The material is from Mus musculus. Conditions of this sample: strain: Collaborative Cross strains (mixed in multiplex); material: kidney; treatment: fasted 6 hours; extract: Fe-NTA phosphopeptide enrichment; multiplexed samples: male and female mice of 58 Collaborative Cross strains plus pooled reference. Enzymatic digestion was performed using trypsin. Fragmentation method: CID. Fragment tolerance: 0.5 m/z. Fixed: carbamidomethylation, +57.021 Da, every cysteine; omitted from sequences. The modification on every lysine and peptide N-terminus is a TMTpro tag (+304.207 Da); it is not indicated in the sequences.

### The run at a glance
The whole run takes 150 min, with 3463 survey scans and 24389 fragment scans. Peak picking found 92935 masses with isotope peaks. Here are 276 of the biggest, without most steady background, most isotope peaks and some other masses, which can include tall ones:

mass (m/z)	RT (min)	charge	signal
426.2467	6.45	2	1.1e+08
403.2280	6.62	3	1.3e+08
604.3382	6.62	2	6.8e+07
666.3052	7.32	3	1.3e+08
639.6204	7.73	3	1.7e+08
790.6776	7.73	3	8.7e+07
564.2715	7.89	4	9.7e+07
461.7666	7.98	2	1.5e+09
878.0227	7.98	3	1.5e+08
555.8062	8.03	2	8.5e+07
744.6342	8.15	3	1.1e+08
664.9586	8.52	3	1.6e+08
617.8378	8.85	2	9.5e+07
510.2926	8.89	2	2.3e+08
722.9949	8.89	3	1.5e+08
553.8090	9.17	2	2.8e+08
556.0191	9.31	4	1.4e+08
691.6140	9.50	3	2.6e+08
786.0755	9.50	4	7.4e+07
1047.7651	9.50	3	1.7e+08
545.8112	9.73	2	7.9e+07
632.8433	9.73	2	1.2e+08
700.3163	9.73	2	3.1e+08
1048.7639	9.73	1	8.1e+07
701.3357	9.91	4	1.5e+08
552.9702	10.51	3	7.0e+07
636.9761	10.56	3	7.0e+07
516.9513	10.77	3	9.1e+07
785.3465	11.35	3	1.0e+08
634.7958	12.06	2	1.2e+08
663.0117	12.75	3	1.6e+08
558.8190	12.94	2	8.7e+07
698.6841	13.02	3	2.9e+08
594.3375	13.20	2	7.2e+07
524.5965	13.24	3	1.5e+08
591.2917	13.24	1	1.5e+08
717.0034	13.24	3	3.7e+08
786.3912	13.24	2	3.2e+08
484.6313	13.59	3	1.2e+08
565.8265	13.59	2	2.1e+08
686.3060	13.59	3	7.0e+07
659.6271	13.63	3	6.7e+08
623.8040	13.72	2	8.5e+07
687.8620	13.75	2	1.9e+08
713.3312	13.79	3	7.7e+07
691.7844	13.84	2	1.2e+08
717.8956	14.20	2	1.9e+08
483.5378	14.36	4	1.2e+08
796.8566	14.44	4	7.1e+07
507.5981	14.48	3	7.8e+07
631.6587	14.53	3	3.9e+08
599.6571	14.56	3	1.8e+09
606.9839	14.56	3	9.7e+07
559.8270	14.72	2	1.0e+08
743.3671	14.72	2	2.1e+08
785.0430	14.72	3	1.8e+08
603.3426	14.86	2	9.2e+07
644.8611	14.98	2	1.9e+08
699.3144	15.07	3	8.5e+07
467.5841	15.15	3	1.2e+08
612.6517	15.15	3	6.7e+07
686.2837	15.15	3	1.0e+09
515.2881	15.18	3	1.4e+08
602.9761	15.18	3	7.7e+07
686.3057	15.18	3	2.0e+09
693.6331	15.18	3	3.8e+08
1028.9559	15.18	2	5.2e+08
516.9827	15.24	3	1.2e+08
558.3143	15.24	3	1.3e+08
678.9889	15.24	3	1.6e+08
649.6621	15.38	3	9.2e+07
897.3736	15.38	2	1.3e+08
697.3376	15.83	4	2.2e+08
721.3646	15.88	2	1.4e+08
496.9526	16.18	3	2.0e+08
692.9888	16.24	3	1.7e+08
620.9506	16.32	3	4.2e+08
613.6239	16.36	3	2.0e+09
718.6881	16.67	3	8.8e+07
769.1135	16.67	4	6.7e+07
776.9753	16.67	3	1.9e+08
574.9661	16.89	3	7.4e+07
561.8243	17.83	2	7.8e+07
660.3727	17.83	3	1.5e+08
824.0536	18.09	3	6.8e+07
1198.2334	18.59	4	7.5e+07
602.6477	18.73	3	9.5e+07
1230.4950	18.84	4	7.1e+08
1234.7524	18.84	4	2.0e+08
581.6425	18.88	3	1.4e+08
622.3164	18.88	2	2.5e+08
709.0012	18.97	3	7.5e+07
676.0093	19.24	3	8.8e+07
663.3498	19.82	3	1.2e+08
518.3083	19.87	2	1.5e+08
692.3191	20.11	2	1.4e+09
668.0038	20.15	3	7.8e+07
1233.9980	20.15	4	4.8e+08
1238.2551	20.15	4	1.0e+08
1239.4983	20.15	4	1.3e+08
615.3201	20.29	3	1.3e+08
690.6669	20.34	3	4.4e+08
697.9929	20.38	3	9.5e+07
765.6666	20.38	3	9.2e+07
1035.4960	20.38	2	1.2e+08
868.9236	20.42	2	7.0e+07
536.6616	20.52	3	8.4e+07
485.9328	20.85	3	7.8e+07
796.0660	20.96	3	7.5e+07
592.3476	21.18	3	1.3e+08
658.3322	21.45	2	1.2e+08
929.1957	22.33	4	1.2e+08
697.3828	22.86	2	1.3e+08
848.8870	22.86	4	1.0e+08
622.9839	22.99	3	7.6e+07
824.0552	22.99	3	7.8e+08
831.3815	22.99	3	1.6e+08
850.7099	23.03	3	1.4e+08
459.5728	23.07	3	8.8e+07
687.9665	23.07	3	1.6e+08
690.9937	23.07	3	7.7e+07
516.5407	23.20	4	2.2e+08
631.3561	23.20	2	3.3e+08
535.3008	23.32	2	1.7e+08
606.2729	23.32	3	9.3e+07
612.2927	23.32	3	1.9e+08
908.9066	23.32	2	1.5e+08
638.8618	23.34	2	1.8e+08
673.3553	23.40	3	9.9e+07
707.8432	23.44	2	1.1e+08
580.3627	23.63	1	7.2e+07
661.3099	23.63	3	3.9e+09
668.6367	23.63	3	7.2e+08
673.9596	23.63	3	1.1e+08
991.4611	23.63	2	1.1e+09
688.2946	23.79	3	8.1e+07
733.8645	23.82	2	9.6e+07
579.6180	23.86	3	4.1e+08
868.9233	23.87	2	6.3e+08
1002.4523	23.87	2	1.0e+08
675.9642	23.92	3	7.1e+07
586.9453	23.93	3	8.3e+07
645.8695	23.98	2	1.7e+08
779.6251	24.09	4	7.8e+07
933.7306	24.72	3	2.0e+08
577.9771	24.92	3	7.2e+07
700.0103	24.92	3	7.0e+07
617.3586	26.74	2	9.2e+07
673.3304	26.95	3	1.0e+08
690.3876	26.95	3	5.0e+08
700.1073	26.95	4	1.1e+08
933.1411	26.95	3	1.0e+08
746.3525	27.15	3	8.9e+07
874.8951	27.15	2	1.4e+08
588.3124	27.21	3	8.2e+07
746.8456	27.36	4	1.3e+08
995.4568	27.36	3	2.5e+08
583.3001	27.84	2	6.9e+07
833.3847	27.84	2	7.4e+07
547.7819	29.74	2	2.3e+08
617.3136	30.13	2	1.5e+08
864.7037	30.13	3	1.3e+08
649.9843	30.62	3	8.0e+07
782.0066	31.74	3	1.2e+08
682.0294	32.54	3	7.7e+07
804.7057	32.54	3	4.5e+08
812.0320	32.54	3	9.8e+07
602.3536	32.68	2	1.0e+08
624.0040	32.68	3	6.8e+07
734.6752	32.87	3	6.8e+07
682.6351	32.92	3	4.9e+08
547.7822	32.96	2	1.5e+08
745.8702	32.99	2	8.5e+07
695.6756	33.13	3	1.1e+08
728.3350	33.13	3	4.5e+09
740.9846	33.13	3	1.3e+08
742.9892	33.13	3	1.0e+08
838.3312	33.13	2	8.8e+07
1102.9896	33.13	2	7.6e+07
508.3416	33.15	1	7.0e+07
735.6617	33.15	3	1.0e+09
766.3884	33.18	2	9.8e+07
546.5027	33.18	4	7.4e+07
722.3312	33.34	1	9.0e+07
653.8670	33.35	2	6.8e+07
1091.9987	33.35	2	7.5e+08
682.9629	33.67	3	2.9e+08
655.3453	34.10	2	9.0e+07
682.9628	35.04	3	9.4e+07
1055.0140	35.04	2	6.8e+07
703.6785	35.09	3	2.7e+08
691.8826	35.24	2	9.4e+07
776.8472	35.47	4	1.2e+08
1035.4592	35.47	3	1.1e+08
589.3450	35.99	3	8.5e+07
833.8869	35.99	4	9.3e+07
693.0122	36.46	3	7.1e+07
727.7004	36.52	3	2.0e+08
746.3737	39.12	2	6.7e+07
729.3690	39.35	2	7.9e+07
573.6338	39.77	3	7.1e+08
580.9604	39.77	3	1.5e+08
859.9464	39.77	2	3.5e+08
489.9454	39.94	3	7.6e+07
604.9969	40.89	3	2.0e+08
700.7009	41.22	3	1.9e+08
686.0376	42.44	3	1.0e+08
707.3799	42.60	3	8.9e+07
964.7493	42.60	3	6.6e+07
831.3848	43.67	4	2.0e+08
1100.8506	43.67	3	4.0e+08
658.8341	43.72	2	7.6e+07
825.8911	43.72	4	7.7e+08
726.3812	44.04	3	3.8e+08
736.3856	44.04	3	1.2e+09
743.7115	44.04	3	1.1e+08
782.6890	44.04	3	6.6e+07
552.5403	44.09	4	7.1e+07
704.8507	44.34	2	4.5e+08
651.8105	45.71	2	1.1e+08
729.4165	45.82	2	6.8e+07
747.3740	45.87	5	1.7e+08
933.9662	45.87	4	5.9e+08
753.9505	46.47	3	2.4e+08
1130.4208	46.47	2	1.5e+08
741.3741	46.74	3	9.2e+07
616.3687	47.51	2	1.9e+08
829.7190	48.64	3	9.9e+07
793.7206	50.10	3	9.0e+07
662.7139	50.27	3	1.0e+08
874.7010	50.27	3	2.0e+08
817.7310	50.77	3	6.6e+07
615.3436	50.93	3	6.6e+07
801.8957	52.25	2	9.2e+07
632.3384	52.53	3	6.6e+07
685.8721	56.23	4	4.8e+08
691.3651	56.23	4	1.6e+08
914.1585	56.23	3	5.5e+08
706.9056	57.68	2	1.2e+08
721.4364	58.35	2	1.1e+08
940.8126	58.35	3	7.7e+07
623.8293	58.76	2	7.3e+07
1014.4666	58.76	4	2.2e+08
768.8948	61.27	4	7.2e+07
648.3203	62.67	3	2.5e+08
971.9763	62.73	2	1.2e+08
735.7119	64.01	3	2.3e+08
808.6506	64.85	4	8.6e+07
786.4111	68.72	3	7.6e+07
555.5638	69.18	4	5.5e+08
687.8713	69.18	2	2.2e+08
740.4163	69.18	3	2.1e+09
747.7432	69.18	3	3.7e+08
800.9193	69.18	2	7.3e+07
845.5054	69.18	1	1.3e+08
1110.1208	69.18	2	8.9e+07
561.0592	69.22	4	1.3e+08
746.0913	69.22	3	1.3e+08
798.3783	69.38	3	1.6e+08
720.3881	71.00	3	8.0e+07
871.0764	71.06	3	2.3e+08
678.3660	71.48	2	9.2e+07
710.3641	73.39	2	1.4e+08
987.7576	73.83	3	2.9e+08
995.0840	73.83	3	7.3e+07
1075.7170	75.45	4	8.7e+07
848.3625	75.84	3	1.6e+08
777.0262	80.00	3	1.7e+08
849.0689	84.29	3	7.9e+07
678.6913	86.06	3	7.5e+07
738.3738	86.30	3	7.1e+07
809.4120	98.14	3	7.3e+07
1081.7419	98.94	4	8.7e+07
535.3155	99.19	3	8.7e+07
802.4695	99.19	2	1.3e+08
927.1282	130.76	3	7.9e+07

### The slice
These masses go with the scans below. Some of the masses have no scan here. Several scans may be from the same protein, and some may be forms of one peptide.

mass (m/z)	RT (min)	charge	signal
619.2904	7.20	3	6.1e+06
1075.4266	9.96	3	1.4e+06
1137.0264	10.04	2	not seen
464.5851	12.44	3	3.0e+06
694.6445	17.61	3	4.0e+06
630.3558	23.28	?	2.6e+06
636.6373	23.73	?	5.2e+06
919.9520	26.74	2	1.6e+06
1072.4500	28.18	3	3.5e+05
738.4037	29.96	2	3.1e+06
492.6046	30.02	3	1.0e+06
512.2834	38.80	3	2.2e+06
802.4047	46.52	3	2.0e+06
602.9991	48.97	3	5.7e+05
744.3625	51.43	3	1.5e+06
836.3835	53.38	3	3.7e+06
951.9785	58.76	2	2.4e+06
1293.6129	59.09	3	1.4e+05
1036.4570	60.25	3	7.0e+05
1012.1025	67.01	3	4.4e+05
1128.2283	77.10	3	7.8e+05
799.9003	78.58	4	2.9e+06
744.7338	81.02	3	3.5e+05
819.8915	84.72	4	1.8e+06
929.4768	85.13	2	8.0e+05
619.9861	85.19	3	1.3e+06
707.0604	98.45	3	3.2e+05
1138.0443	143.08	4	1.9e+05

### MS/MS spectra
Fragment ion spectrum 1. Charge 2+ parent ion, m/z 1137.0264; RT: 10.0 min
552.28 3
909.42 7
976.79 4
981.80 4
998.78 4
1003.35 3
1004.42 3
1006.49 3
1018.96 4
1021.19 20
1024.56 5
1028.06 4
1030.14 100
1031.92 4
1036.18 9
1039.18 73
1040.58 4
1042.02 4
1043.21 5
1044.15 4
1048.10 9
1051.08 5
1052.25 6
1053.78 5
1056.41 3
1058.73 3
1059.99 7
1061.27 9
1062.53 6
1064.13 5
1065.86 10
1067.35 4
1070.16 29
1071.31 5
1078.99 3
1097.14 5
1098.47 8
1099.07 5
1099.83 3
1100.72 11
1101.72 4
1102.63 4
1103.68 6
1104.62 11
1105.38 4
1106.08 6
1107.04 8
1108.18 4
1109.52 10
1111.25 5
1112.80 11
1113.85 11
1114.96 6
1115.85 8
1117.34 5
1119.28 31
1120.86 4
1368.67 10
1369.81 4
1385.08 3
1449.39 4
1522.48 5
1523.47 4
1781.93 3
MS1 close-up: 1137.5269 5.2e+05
Assignments: no ion series assigned
Top candidate: none found

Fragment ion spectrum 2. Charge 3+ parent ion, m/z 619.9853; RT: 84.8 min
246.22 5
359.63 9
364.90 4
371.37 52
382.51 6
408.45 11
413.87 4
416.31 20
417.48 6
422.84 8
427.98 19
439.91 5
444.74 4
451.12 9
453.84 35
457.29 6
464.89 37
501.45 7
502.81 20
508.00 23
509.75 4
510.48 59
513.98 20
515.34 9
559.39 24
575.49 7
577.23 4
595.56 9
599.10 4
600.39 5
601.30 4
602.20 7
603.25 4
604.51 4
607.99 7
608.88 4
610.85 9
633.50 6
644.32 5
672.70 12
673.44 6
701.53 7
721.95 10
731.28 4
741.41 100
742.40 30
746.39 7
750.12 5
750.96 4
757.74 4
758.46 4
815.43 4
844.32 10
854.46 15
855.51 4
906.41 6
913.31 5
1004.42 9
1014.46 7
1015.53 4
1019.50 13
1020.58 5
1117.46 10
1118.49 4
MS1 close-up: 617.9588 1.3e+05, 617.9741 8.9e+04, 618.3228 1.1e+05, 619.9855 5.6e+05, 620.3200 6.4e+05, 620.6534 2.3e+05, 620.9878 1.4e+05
Assignments: y2 at 246.22, y7^2+ at 371.37, y4 at 416.31, y4 13C at 417.48, y8^2+ at 427.98, b6-H3PO4^2+ at 453.84, b6^2+ at 502.81, y9^2+ at 508.00, b7-H3PO4^2+ at 510.48, y5 at 515.34, b7^2+ at 559.39, a3 at 602.20, y6 at 644.32, b9^2+ or b10-H3PO4^2+ at 672.70, b11-H3PO4^2+ at 701.53, b10^2+ at 721.95, b4 at 731.28, y7 at 741.41, y7 13C at 742.40, b5-H3PO4 at 746.39, b5 at 844.32, y8 at 854.46, y8 13C at 855.51, b6-H3PO4 at 906.41, b6 at 1004.42, y9 at 1014.46, y9 13C at 1015.53, b7-H3PO4 at 1019.50, b7-H3PO4 13C at 1020.58, b7 at 1117.46, b7 13C at 1118.49
Top candidate: SAS[Phospho]TLCLPEVGLAR (60%); or S[Phospho]ASTLCLPEVGLAR (30%); or SAST[Phospho]LCLPEVGLAR (10%)
The peaks do not settle the modification site.

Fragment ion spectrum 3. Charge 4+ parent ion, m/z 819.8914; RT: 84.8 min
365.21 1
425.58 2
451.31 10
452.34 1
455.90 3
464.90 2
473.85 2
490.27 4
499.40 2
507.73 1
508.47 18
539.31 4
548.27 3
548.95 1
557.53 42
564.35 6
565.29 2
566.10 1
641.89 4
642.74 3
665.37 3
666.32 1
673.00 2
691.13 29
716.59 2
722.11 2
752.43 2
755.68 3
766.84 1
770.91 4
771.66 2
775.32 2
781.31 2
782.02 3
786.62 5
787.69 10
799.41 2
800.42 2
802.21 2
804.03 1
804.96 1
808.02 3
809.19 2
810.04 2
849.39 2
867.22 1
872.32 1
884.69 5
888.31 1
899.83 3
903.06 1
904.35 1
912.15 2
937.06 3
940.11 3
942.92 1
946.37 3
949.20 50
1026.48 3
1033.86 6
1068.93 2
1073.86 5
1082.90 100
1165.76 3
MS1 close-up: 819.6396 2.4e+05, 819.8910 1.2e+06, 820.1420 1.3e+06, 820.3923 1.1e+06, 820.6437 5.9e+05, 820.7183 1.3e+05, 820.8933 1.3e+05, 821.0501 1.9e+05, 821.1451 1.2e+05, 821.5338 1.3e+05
Assignments: y1 at 451.31, y1 13C at 452.34, y7-H3PO4^2+ at 508.47, y7^2+ at 557.53, y2 at 564.35, y2 13C at 565.29, y10-H3PO4^2+ at 641.89, y3 at 665.37, y3 13C at 666.32, y10^2+ at 691.13, b15-H3PO4^2+ at 899.83, b15^2+ at 949.20, b18^2+ at 1082.90, b20-H3PO4^2+ at 1165.76
Top candidate: S[Phospho]PGSGSQSSGWHEVEPGLPS[Phospho]PSTLK (40%); or SPGS[Phospho]GSQSSGWHEVEPGLPS[Phospho]PSTLK (15%); or SPGSGSQSS[Phospho]GWHEVEPGLPS[Phospho]PSTLK (15%); or SPGSGSQS[Phospho]SGWHEVEPGLPS[Phospho]PSTLK (10%)
The peaks do not settle the modification site.

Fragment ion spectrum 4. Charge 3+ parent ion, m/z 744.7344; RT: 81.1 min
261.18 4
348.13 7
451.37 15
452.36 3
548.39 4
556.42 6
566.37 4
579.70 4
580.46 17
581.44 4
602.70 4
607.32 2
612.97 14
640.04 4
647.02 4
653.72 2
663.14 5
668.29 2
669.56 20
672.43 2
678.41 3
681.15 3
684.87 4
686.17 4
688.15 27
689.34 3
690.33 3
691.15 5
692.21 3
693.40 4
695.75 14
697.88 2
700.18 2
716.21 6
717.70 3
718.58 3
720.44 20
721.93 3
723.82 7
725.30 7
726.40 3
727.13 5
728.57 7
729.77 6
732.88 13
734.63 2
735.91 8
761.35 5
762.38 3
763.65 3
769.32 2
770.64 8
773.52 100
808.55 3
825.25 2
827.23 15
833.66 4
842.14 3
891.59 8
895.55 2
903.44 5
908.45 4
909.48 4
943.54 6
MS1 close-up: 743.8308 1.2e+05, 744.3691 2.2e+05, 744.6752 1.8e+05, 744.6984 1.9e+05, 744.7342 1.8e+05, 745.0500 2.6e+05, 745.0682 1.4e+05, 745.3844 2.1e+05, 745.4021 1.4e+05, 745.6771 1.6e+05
Assignments: y1 at 451.37, y1 13C at 452.36, y2 at 580.46, y2 13C at 581.44, b7^2+ at 612.97, b8^2+ at 669.56, y3 at 693.40, y4 at 808.55, b11^2+ or y11-NH3^2+ at 827.23, y5 at 895.55
Top candidate: EEYQQEILSDIEK (90%)

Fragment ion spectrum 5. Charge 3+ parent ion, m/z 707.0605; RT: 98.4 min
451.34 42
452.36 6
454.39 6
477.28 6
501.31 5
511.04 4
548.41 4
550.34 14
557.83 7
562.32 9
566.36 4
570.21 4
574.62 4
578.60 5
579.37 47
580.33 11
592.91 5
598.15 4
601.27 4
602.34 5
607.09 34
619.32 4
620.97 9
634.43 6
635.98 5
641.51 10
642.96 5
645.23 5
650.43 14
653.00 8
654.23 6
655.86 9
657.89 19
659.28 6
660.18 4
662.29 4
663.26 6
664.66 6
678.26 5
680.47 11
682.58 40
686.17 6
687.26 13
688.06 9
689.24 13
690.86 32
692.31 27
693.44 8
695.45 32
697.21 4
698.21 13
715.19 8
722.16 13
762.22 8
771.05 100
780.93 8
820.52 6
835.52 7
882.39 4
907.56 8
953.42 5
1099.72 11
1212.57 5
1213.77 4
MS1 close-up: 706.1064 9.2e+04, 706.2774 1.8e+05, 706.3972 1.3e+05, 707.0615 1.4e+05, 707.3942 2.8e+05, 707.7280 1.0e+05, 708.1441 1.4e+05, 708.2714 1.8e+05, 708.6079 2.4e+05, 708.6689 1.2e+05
Assignments: y1 at 451.34, y1 13C at 452.36, b7-H3PO4^2+ at 501.31, y6^2+ at 511.04, b7^2+ at 550.34, b8-H3PO4^2+ at 557.83, y2-NH3 at 562.32, y2 at 579.37, y2 13C at 580.33, b3-H3PO4 at 602.34, b8^2+ at 607.09, b9-H2O^2+ at 641.51, b9^2+ at 650.43, b11-H3PO4^2+ at 722.16, b11^2+ at 771.05, y4 at 820.52, b5-H2O at 882.39, y5 at 907.56, b8 at 1212.57, b8 13C at 1213.77
Top candidate: IDS[Phospho]LSAQLSQLQK (85%); or IDSLS[Phospho]AQLSQLQK (15%)
The peaks do not settle the modification site.

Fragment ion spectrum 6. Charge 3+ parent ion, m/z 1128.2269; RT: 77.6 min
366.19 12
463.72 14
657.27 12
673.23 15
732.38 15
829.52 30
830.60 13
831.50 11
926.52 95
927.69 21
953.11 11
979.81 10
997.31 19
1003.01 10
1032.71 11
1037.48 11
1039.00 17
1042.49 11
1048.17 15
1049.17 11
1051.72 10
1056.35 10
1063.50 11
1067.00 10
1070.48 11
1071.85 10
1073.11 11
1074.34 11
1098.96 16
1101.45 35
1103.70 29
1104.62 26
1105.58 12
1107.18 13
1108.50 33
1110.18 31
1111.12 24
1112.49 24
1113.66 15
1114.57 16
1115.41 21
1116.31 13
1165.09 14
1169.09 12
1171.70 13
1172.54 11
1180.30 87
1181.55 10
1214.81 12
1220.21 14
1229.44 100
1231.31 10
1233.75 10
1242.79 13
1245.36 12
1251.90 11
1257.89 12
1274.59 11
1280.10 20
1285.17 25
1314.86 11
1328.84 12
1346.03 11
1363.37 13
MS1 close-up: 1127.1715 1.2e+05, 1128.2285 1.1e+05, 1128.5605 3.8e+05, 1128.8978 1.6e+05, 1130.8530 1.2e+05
Assignments: y6^2+ at 463.72, y4 at 732.38, y5 at 829.52, y5 13C at 830.60, y6 at 926.52, y6 13C at 927.69, b14-H3PO4^2+ at 953.11, b18^2+ at 1165.09, b19-H3PO4^2+ at 1180.30, b19-H2O^2+ at 1220.21, b19^2+ at 1229.44
Top candidate: FPVREDLS[Phospho]DVTDEDTGPAQPPPPSK (70%); or FPVREDLSDVT[Phospho]DEDTGPAQPPPPSK (15%); or FPVREDLSDVTDEDT[Phospho]GPAQPPPPSK (5%)
The peaks do not settle the modification site.

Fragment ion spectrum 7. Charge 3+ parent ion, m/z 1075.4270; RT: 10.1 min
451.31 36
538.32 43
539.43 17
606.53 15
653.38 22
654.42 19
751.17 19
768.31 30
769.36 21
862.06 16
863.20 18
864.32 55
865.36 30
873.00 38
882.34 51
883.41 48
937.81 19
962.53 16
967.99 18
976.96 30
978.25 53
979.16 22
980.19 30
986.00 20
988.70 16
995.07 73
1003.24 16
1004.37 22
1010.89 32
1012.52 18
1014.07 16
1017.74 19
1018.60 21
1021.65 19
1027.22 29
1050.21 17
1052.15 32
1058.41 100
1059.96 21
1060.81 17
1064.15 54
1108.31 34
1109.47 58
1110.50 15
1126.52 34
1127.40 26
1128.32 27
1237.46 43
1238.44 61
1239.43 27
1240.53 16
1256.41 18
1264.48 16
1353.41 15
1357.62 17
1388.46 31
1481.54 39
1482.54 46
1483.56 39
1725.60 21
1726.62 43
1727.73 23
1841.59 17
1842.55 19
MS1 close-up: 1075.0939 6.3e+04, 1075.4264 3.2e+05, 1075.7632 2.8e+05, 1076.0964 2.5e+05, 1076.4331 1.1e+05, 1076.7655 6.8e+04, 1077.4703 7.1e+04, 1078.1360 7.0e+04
Assignments: y1 at 451.31, y2 at 538.32, y2 13C at 539.43, y3 at 653.38, y4 at 768.31, b5 at 864.32, y5 at 882.34, b7 at 1108.31, y7-NH3 at 1109.47, y7-NH3 13C at 1110.50, y7 at 1126.52, y7 13C at 1127.40, b8 at 1237.46, y8-NH3 at 1238.44, y8-NH3 13C at 1239.43, b10 at 1481.54, y10-NH3 at 1482.54, y10-NH3 13C at 1483.56, b12 at 1725.60
Top candidate: EGDEEDEEDEDEDEEDENDDSK (99%)

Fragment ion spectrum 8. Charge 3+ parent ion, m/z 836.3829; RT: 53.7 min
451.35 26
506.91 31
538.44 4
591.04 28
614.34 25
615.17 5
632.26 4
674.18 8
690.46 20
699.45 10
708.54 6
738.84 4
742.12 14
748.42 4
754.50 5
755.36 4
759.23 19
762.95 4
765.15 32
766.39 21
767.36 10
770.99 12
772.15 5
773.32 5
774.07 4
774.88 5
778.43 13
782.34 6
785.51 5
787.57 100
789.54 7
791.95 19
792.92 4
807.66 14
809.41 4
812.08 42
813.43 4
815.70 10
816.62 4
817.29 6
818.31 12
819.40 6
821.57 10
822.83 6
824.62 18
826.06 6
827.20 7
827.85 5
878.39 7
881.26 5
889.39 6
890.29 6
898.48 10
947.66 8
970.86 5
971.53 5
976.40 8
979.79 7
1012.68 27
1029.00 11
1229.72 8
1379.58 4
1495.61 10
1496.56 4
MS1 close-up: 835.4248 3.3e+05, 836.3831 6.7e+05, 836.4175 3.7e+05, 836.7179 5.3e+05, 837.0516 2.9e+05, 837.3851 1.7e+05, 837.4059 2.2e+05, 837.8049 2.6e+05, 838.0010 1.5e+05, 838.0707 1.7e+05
Assignments: y1 at 451.35, y5^2+ at 506.91, y7^2+ at 591.04, y2 at 614.34, y2 13C at 615.17, b11-H3PO4^2+ at 699.45, y12-H3PO4^2+ at 818.31, b6-H3PO4 at 878.39, b14-H3PO4^2+ or y4-NH3 at 898.48, b14^2+ at 947.66, b6 at 976.40, y5 at 1012.68, b15^2+ at 1029.00, b11 at 1495.61, b11 13C at 1496.56
Top candidate: TT[Phospho]STSNPSS[Phospho]PAPDWYK (30%); or T[Phospho]TSTSNPSS[Phospho]PAPDWYK (20%); or TTS[Phospho]TSNPSS[Phospho]PAPDWYK (10%); or TT[Phospho]STSNPS[Phospho]SPAPDWYK (10%)
The peaks do not settle the modification site.

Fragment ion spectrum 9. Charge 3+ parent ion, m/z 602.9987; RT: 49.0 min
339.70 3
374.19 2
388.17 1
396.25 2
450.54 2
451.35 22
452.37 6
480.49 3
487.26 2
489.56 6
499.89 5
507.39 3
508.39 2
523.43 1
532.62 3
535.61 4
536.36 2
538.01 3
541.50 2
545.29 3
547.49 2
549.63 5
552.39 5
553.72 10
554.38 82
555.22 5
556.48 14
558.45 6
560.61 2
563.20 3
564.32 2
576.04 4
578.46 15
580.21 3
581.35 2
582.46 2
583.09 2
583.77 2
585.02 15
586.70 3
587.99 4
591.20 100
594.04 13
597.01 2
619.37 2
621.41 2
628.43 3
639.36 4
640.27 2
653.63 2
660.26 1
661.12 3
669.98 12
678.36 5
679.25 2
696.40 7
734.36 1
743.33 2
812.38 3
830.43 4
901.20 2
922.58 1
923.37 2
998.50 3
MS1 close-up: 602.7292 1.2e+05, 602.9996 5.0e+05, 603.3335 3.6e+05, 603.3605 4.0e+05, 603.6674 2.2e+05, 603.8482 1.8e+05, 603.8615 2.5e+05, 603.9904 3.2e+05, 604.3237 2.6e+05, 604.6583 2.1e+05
Assignments: y1 at 451.35, y1 13C at 452.37, b7^2+ at 499.89, b8-H3PO4^2+ at 507.39, y2 at 552.39, b8^2+ at 556.48, b9^2+ at 585.02, y3-H2O at 621.41, b10^2+ at 628.43, y3 at 639.36, y3 13C at 640.27, b11-H2O^2+ at 669.98, y4 at 696.40, b5-H2O at 812.38, b5 at 830.43, b7 at 998.50
Top candidate: SLS[Phospho]ASPALGSTK (45%); or S[Phospho]LSASPALGSTK (30%); or SLSAS[Phospho]PALGSTK (10%)
The peaks do not settle the modification site.

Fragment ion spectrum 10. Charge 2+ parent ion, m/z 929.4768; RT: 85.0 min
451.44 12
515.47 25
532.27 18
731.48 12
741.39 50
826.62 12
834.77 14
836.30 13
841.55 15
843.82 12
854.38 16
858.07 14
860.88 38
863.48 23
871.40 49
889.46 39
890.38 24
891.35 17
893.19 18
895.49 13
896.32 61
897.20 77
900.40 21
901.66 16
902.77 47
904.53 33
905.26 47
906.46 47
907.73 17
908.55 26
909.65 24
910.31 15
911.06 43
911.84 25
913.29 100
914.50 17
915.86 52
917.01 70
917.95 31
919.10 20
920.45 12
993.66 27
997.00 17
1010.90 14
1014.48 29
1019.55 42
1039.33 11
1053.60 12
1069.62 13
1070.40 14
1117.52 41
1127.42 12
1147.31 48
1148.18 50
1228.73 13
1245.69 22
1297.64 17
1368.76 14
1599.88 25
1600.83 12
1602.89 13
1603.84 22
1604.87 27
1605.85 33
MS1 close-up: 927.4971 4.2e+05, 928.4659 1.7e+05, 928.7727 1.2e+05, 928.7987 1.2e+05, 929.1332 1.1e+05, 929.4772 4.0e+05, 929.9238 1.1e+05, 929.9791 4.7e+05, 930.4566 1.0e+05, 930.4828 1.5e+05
Assignments: y5 at 515.47, b3-H3PO4 at 532.27, b4 at 731.48, y7 at 741.39, y8 at 854.38, b6-H3PO4 at 906.46, p-H2O^2+ at 920.45, y9 at 1014.48, b7-H3PO4 at 1019.55, b7 at 1117.52, y10 at 1127.42, y11 at 1228.73, b9-H3PO4 at 1245.69, y12-H3PO4 at 1297.64, y13-H3PO4 at 1368.76
Top candidate: SAS[Phospho]TLCLPEVGLAR (85%); or S[Phospho]ASTLCLPEVGLAR (10%)
The peaks do not settle the modification site.

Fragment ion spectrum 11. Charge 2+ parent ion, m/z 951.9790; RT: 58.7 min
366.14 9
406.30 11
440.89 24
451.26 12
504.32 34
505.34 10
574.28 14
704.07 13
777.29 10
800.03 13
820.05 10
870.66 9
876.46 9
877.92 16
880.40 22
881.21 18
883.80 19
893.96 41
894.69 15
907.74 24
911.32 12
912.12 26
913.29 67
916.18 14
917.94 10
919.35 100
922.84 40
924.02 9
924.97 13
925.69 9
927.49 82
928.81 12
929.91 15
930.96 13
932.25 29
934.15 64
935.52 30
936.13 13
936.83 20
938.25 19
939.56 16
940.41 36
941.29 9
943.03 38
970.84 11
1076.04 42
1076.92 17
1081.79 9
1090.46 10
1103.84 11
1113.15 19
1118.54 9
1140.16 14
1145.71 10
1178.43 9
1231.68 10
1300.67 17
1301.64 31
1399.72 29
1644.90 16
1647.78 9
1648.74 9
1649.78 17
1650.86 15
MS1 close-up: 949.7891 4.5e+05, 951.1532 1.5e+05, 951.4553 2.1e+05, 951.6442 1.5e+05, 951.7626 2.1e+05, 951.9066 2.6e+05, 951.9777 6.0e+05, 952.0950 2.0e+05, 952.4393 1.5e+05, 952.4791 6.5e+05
Assignments: b1 at 406.30, y4 at 504.32, b3-H3PO4 at 574.28, y7 at 777.29, p-H2O^2+ at 943.03, y10 at 1118.54, y11 at 1231.68, y12-H3PO4 at 1300.67, b10-H3PO4 at 1301.64, b10 or y13-H3PO4 at 1399.72
Top candidate: TVS[Phospho]LNNLSADEVTR (90%)

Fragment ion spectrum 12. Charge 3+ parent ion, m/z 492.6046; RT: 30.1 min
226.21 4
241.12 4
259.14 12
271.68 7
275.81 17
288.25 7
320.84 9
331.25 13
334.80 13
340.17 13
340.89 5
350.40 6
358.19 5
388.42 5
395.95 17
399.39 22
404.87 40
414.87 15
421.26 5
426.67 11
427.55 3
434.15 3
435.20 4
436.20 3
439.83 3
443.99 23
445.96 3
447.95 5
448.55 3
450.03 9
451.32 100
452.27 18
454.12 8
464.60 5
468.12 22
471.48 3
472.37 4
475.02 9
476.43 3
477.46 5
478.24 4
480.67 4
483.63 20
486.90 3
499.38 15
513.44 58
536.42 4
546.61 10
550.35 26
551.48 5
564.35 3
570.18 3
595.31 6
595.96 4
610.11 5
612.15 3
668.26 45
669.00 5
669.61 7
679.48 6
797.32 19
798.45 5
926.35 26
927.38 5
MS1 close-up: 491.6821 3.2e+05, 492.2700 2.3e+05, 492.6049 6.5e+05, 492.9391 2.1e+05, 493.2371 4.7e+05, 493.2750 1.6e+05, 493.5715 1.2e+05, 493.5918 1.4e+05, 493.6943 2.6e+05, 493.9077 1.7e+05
Assignments: y2^2+ at 275.81, b3^2+ at 334.80, y3^2+ at 340.17, b4^2+ at 399.39, y4^2+ at 404.87, b5-H3PO4^2+ at 414.87, y1 at 451.32, y1 13C at 452.27, b6^2+ at 513.44, y2 at 550.35, y2 13C at 551.48, b3 at 668.26, y3 at 679.48, b4 at 797.32, b4 13C at 798.45, b5 at 926.35
Top candidate: S[Phospho]PVEEVK (85%)

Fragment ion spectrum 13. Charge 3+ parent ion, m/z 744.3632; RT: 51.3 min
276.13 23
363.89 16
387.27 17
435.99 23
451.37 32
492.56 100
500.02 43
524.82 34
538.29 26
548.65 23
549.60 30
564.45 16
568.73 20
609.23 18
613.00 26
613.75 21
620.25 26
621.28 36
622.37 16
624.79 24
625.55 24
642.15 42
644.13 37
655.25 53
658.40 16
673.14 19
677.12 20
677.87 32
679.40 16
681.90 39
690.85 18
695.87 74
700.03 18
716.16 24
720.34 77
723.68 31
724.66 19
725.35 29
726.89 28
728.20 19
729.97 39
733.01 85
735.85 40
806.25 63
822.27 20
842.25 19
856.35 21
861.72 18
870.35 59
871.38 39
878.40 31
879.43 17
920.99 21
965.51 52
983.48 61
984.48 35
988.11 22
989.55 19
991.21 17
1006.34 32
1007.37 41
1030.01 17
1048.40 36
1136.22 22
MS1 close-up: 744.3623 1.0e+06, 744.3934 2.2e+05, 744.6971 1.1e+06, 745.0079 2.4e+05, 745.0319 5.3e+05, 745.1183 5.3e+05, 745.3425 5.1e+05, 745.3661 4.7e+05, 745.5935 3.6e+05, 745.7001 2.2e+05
Assignments: y2 at 276.13, b8-H3PO4^2+ at 564.45, y10^2+ at 568.73, y5 at 621.28, y5 13C at 622.37, y11^2+ at 624.79, b9^2+ at 642.15, b12^2+ at 806.25, y7 at 878.40, y7 13C at 879.43, b14^2+ at 920.99, b6-H2O at 965.51, b6 at 983.48, b6 13C at 984.48, y9 at 1006.34
Top candidate: TST[Phospho]PVILEGAQEETDTR (70%); or TS[Phospho]TPVILEGAQEETDTR (25%)
The peaks do not settle the modification site.

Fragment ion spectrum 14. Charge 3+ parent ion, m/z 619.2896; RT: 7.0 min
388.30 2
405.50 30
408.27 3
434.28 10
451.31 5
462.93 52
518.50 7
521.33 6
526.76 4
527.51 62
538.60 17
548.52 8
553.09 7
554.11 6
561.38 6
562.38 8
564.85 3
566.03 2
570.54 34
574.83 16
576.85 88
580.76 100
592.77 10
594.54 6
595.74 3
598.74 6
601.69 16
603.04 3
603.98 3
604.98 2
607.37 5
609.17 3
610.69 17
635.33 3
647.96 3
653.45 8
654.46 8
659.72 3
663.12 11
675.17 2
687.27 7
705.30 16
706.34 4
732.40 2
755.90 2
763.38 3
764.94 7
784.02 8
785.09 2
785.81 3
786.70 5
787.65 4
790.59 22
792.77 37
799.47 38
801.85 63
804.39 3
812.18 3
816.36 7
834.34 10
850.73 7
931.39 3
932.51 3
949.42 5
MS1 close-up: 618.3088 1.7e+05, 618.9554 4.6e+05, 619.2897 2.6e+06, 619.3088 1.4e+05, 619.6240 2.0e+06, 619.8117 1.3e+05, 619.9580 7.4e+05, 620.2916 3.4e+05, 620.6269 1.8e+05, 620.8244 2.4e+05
Assignments: y4^2+ at 405.50, b1 at 434.28, y1 at 451.31, y5^2+ at 462.93, y6^2+ at 527.51, y2 at 538.60, b8-H3PO4^2+ at 610.69, y3 at 653.45, y9-H3PO4^2+ at 663.12, b4-H3PO4 at 705.30, b4-H3PO4 13C at 706.34, b5-H3PO4 at 834.34, b5 at 932.51, b6-H3PO4 at 949.42
Top candidate: ESS[Phospho]DEDRDSK (55%); or ES[Phospho]SDEDRDSK (40%)
The peaks do not settle the modification site.

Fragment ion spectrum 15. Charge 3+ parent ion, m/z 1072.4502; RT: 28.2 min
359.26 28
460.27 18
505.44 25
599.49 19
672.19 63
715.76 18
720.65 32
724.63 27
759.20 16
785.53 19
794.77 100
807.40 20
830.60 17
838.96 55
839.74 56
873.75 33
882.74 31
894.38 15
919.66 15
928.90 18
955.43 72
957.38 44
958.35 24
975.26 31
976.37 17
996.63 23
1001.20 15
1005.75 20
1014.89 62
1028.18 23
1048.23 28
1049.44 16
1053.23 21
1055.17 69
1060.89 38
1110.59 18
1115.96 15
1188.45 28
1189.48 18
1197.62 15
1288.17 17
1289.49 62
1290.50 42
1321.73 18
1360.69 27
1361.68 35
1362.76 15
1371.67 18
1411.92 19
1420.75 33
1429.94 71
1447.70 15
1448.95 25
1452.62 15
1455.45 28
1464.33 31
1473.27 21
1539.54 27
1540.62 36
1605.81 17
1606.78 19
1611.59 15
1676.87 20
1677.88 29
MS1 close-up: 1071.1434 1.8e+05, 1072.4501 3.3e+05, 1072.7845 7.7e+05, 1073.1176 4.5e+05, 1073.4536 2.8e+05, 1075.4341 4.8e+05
Assignments: y3 at 359.26, y4 at 460.27, b2 at 505.44, b9^2+ at 599.49, b4 at 720.65, b11^2+ at 724.63, b5 at 807.40, b14^2+ at 838.96, b15-H2O^2+ at 873.75, b15^2+ at 882.74, b6 at 894.38, b17-H2O^2+ at 1005.75, b17^2+ at 1014.89, b8 at 1110.59, b19^2+ at 1115.96, y10 at 1188.45, y10 13C at 1189.48, b9 at 1197.62, y11 at 1289.49, y11 13C at 1290.50, b10 at 1360.69, b11 at 1447.70, y12 at 1452.62, y13 at 1539.54, b13 at 1605.81, b13 13C at 1606.78, b14 at 1676.87
Top candidate: SISQSSTDSYSSAASYTDSS[Phospho]DDETSPR (55%); or SISQSSTDSYSSAASYTDS[Phospho]SDDETSPR (25%); or SISQSSTDSYSSAASYTDSSDDETS[Phospho]PR (10%); or SISQSSTDSYSSAASYTDSSDDET[Phospho]SPR (5%)
The peaks do not settle the modification site.

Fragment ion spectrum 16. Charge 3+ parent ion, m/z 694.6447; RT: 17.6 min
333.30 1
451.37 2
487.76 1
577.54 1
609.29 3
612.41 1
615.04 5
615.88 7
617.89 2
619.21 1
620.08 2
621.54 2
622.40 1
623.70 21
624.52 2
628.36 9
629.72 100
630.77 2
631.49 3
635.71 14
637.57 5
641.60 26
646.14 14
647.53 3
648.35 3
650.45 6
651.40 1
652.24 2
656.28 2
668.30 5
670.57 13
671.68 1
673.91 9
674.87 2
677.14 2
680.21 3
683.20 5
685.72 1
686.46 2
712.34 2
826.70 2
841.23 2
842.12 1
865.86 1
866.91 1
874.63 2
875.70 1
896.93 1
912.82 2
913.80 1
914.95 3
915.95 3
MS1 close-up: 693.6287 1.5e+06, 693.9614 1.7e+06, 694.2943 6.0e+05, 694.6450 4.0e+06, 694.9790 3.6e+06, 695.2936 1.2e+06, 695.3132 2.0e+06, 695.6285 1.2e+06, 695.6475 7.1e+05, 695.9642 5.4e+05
Assignments: no ion series assigned
Top candidate: unknown

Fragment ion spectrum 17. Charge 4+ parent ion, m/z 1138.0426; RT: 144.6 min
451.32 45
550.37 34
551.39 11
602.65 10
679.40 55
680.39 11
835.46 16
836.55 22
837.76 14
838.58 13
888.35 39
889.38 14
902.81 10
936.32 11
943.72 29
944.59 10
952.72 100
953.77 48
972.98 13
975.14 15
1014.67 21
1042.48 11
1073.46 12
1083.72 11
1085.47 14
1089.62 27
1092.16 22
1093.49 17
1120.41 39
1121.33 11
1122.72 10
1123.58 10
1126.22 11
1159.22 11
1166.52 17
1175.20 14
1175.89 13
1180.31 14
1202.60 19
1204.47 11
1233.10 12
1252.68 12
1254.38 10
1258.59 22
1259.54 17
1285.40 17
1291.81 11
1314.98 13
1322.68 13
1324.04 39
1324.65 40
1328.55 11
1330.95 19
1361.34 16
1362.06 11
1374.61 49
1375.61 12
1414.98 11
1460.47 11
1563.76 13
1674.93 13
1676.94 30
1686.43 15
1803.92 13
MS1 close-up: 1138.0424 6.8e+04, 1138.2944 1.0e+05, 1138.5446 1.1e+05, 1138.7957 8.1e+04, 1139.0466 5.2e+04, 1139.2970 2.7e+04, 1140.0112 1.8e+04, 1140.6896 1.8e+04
Assignments: y1 at 451.32, y2 at 550.37, y2 13C at 551.39, y3 at 679.40, y3 13C at 680.39, y5 at 835.46, b6 at 888.35, b6 13C at 889.38, b17-H3PO4^2+ at 1042.48, b8 at 1089.62, b18-H3PO4^2+ at 1092.16, b9 at 1202.60, b21-H3PO4^2+ at 1285.40, b22-H3PO4^2+ at 1328.55, y21^2+ at 1374.61, b13 at 1674.93
Top candidate: VQGEAVSNIQENTQT[Phospho]PTVQEESEEEEVDETGVEVK (55%); or VQGEAVSNIQENTQTPTVQEES[Phospho]EEEEVDETGVEVK (15%); or VQGEAVSNIQENTQTPT[Phospho]VQEESEEEEVDETGVEVK (15%)
The peaks do not settle the modification site.

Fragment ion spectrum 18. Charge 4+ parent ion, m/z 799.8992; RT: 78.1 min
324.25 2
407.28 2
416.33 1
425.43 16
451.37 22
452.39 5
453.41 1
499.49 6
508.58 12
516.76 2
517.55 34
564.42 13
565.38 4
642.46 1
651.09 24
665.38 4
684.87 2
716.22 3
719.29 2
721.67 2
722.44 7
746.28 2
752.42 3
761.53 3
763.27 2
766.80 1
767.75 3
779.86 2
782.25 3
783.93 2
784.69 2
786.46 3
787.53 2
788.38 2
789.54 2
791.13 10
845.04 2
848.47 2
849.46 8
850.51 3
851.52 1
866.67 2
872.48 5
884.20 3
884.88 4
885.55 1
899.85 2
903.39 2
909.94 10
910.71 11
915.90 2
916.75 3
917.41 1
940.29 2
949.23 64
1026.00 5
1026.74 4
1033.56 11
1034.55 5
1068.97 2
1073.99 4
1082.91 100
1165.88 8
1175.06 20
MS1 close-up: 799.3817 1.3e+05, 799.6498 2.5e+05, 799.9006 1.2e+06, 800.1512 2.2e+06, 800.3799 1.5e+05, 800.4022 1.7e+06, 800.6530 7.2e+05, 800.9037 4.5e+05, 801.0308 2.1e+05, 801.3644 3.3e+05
Assignments: y5^2+ at 425.43, y1 at 451.37, y1 13C at 452.39, y7^2+ at 517.55, y2 at 564.42, y2 13C at 565.38, y10^2+ at 651.09, y3 at 665.38, y4 at 752.42, y5 at 849.46, y5 13C at 850.51, b15-H3PO4^2+ at 899.85, b15^2+ at 949.23, b17^2+ at 1026.00, y7 at 1033.56, y7 13C at 1034.55, b18^2+ at 1082.91, b20-H2O^2+ or b20-NH3^2+ at 1165.88
Top candidate: S[Phospho]PGSGSQSSGWHEVEPGLPSPSTLK (25%); or SPGSGSQSS[Phospho]GWHEVEPGLPSPSTLK (25%); or SPGSGSQS[Phospho]SGWHEVEPGLPSPSTLK (20%); or SPGSGS[Phospho]QSSGWHEVEPGLPSPSTLK (10%)
The peaks do not settle the modification site.

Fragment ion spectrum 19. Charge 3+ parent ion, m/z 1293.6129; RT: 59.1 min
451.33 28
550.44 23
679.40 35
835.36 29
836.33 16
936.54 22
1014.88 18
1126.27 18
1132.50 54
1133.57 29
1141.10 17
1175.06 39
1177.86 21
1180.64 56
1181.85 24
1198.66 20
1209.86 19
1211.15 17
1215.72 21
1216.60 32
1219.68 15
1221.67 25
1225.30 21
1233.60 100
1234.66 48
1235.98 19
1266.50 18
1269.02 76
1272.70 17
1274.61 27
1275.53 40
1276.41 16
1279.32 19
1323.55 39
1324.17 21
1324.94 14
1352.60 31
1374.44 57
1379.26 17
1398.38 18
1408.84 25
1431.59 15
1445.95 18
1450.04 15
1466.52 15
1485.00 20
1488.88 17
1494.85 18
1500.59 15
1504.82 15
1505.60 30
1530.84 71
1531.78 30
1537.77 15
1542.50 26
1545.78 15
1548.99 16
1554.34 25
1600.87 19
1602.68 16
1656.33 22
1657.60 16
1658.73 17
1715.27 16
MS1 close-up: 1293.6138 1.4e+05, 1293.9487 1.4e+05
Assignments: y1 at 451.33, y2 at 550.44, y3 at 679.40, y6 at 936.54, y17-H3PO4^2+ at 1126.27, b7 at 1132.50, b7 13C at 1133.57, y17^2+ at 1175.06, y8 at 1180.64, y18-H2O^2+ or b8-H2O at 1215.72, b8-NH3 at 1216.60, b8 at 1233.60, b8 13C at 1234.66, b18^2+ at 1235.98, y20-H3PO4^2+ at 1274.61, y19^2+ at 1275.53, y20^2+ at 1323.55, y21^2+ at 1374.44, y10 at 1408.84, b10 at 1431.59, y23^2+ at 1488.88, b11 at 1530.84, b11 13C at 1531.78, y11 at 1537.77, y24^2+ at 1545.78, b25^2+ at 1600.87, b26-H2O^2+ at 1656.33
Top candidate: NIQENTQTPTVQEES[Phospho]EEEEVDETGVEVK (95%)

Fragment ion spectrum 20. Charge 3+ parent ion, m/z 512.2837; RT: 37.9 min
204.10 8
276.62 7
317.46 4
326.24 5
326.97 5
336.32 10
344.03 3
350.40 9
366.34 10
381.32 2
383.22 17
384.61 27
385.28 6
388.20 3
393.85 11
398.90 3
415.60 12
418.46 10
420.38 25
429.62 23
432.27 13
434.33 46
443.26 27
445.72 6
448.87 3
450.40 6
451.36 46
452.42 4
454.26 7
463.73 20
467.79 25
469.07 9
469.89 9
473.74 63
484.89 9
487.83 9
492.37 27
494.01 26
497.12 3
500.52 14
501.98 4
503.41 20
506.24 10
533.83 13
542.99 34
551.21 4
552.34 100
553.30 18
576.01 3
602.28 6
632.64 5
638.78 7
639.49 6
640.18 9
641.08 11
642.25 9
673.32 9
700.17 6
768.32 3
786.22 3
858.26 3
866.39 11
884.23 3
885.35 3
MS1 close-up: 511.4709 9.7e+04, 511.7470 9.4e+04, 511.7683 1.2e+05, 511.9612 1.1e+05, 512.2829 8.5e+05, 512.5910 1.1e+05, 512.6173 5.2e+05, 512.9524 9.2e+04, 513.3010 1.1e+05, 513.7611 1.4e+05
Assignments: b4-H3PO4^2+ at 350.40, b5-H3PO4^2+ at 393.85, y5^2+ at 418.46, b1 at 420.38, y1 at 451.36, y1 13C at 452.42, b6^2+ at 492.37, b7-H3PO4^2+ at 494.01, y6^2+ at 501.98, b7-H2O^2+ at 533.83, b7^2+ at 542.99, y2 at 552.34, y2 13C at 553.30, b3-H3PO4 at 602.28, b5-H2O at 866.39
Top candidate: DIS[Phospho]PSVTK (99%)

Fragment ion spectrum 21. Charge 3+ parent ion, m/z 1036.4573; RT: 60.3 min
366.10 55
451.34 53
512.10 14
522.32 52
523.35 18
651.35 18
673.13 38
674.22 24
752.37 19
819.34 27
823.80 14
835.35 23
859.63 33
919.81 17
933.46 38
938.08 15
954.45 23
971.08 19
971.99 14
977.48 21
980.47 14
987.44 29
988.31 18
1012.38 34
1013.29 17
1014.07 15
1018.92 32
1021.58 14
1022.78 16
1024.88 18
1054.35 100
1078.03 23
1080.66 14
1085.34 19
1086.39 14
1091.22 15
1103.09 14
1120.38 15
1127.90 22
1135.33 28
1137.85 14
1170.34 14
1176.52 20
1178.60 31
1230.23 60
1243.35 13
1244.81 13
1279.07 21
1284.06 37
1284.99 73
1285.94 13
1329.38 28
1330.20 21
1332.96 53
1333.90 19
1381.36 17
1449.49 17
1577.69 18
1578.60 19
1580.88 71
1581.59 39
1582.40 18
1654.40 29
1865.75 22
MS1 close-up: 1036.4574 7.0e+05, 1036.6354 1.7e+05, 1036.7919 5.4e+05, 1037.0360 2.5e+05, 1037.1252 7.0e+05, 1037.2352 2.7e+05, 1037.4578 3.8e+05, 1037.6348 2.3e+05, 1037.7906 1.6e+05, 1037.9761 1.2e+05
Assignments: y1 at 451.34, y2 at 522.32, y2 13C at 523.35, y3 or b3 at 651.35, y4 at 752.37, b13-H3PO4^2+ at 819.34, b12-H2O^2+ at 823.80, b5 at 835.35, b13-H2O^2+ at 859.63, y6 at 954.45, b16^2+ at 1012.38, y7 at 1085.34, y7 13C at 1086.39, b8-H3PO4 at 1120.38, y18-H2O^2+ at 1127.90, b18^2+ at 1135.33, b19^2+ at 1178.60, y9 at 1243.35, b21-H3PO4^2+ at 1244.81, b11 at 1577.69, b11 13C at 1578.60
Top candidate: EGCAIS[Phospho]SETEESAESAMDSTEAK (35%); or EGCAISS[Phospho]ETEESAESAMDSTEAK (30%); or EGCAISSET[Phospho]EESAESAMDSTEAK (10%); or EGCAISSETEES[Phospho]AESAMDSTEAK (10%)
The peaks do not settle the modification site.

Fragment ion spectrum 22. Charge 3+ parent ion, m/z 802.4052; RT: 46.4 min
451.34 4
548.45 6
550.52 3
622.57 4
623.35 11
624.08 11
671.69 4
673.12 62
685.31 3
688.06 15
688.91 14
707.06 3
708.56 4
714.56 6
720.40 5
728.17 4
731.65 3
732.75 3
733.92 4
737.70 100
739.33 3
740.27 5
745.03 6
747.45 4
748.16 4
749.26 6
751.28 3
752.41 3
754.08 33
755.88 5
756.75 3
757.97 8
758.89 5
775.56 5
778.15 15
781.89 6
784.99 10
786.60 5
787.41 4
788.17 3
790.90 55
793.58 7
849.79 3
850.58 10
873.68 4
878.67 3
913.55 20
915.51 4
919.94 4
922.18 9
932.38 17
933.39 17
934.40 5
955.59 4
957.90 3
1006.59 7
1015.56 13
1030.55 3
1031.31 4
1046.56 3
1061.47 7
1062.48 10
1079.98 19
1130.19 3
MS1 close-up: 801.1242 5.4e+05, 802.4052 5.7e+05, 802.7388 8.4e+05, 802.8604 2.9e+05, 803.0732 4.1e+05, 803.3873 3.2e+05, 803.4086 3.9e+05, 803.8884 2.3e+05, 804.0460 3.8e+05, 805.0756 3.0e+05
Assignments: b6^2+ at 623.35, b7-H3PO4^2+ at 624.08, b7^2+ at 673.12, b8^2+ or b1 at 737.70, b12^2+ at 922.18, y9 at 932.38, b14-H3PO4^2+ at 1030.55, y10 at 1061.47, b14^2+ at 1079.98
Top candidate: KVS[Phospho]NGAVEPQGSWEGTA (98%)

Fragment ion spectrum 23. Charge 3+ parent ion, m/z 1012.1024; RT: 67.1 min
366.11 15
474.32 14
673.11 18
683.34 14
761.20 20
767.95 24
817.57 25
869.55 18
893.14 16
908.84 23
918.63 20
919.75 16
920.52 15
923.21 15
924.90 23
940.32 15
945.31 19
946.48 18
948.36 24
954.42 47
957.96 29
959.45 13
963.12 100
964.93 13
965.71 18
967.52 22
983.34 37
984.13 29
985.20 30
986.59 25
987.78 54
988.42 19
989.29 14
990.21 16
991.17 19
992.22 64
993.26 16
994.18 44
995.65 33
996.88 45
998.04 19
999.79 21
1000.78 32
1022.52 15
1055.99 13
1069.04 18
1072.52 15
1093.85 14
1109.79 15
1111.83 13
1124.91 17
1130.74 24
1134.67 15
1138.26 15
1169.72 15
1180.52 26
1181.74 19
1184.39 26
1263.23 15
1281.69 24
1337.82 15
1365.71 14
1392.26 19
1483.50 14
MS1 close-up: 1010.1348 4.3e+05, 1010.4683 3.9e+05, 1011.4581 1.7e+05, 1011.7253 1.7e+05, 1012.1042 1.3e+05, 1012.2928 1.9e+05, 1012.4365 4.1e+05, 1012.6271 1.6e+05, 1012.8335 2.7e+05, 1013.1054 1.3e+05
Assignments: y4 at 474.32, y13^2+ at 683.34, y7 at 761.20, y9-NH3 at 948.36, b6 at 985.20, b15-H3PO4^2+ at 986.59, b7 at 1072.52, y11 at 1180.52, b21^2+ at 1337.82, y13 at 1365.71, b10 at 1483.50
Top candidate: EVYSSDSES[Phospho]DWGQSQGFDTAIEGR (30%); or EVYS[Phospho]SDSESDWGQSQGFDTAIEGR (20%); or EVYSSDS[Phospho]ESDWGQSQGFDTAIEGR (15%); or EVYSS[Phospho]DSESDWGQSQGFDTAIEGR (15%)
The peaks do not settle the modification site.

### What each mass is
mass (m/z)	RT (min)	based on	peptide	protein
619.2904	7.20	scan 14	ESS[Phospho]DEDRDSK (site uncertain)	Rabl6
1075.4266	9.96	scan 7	EGDEEDEEDEDEDEEDENDDSK	Atrx
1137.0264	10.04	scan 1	no label	-
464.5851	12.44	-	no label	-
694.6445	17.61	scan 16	no label	-
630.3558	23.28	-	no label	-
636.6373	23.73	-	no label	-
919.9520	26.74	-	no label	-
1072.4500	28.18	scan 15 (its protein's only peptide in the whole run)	SISQSSTDSYSSAASYTDSS[Phospho]DDETSPR (site uncertain)	Ahcyl2 (rests on one peptide)
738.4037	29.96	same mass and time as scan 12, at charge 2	S[Phospho]PVEEVK	-
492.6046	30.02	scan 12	S[Phospho]PVEEVK	-
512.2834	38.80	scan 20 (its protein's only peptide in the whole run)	DIS[Phospho]PSVTK	Rybp (rests on one peptide)
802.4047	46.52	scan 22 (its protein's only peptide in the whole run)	KVS[Phospho]NGAVEPQGSWEGTA	Gpr107 (rests on one peptide)
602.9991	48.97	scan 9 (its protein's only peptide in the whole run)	SLS[Phospho]ASPALGSTK (site uncertain)	Nadk (rests on one peptide)
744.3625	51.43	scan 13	TST[Phospho]PVILEGAQEETDTR (site uncertain)	Bod1l
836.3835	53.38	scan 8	TT[Phospho]STSNPSS[Phospho]PAPDWYK (only a guess)	Atrx, if the peptide is right
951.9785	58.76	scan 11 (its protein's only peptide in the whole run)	TVS[Phospho]LNNLSADEVTR	Ndufa2 (rests on one peptide)
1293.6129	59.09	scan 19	NIQENTQTPTVQEES[Phospho]EEEEVDETGVEVK	Naca
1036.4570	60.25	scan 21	EGCAIS[Phospho]SETEESAESAMDSTEAK (site uncertain)	Bod1l
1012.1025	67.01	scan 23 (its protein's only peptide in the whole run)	EVYSSDSES[Phospho]DWGQSQGFDTAIEGR (site uncertain)	Akap9 (rests on one peptide)
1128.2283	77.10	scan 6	FPVREDLS[Phospho]DVTDEDTGPAQPPPPSK (site uncertain)	Rabl6
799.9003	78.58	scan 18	S[Phospho]PGSGSQSSGWHEVEPGLPSPSTLK (only a guess)	Nfia, if the peptide is right
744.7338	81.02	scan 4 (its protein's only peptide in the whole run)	EEYQQEILSDIEK	Ugt1a2 (rests on one peptide)
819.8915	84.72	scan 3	S[Phospho]PGSGSQSSGWHEVEPGLPS[Phospho]PSTLK (site uncertain)	Nfia
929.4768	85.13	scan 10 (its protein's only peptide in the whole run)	SAS[Phospho]TLCLPEVGLAR (site uncertain)	Rhpn2 (rests on one peptide)
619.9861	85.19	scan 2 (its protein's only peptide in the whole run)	SAS[Phospho]TLCLPEVGLAR (site uncertain)	Rhpn2 (rests on one peptide)
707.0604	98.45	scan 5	IDS[Phospho]LSAQLSQLQK (site uncertain)	Lmna
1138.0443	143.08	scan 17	VQGEAVSNIQENTQT[Phospho]PTVQEESEEEEVDETGVEVK (site uncertain)	Naca

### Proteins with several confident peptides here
- Scans 6 and 14: 2 peptides of Rab-like protein 6 (Rabl6, Q5U3K5). These scans cover residues 587-611 and 636-645 of its 725 residues.
- Scans 13 and 21: 2 peptides of Biorientation of chromosomes in cell division protein 1-like 1 (Bod1l, E9Q6J5). These scans cover residues 655-671 and 1788-1810 of its 3032 residues.
- Scans 17 and 19: 2 peptides of Nascent polypeptide-associated complex subunit alpha (Naca, Q60817). These scans cover residues 145-179 of its 215 residues.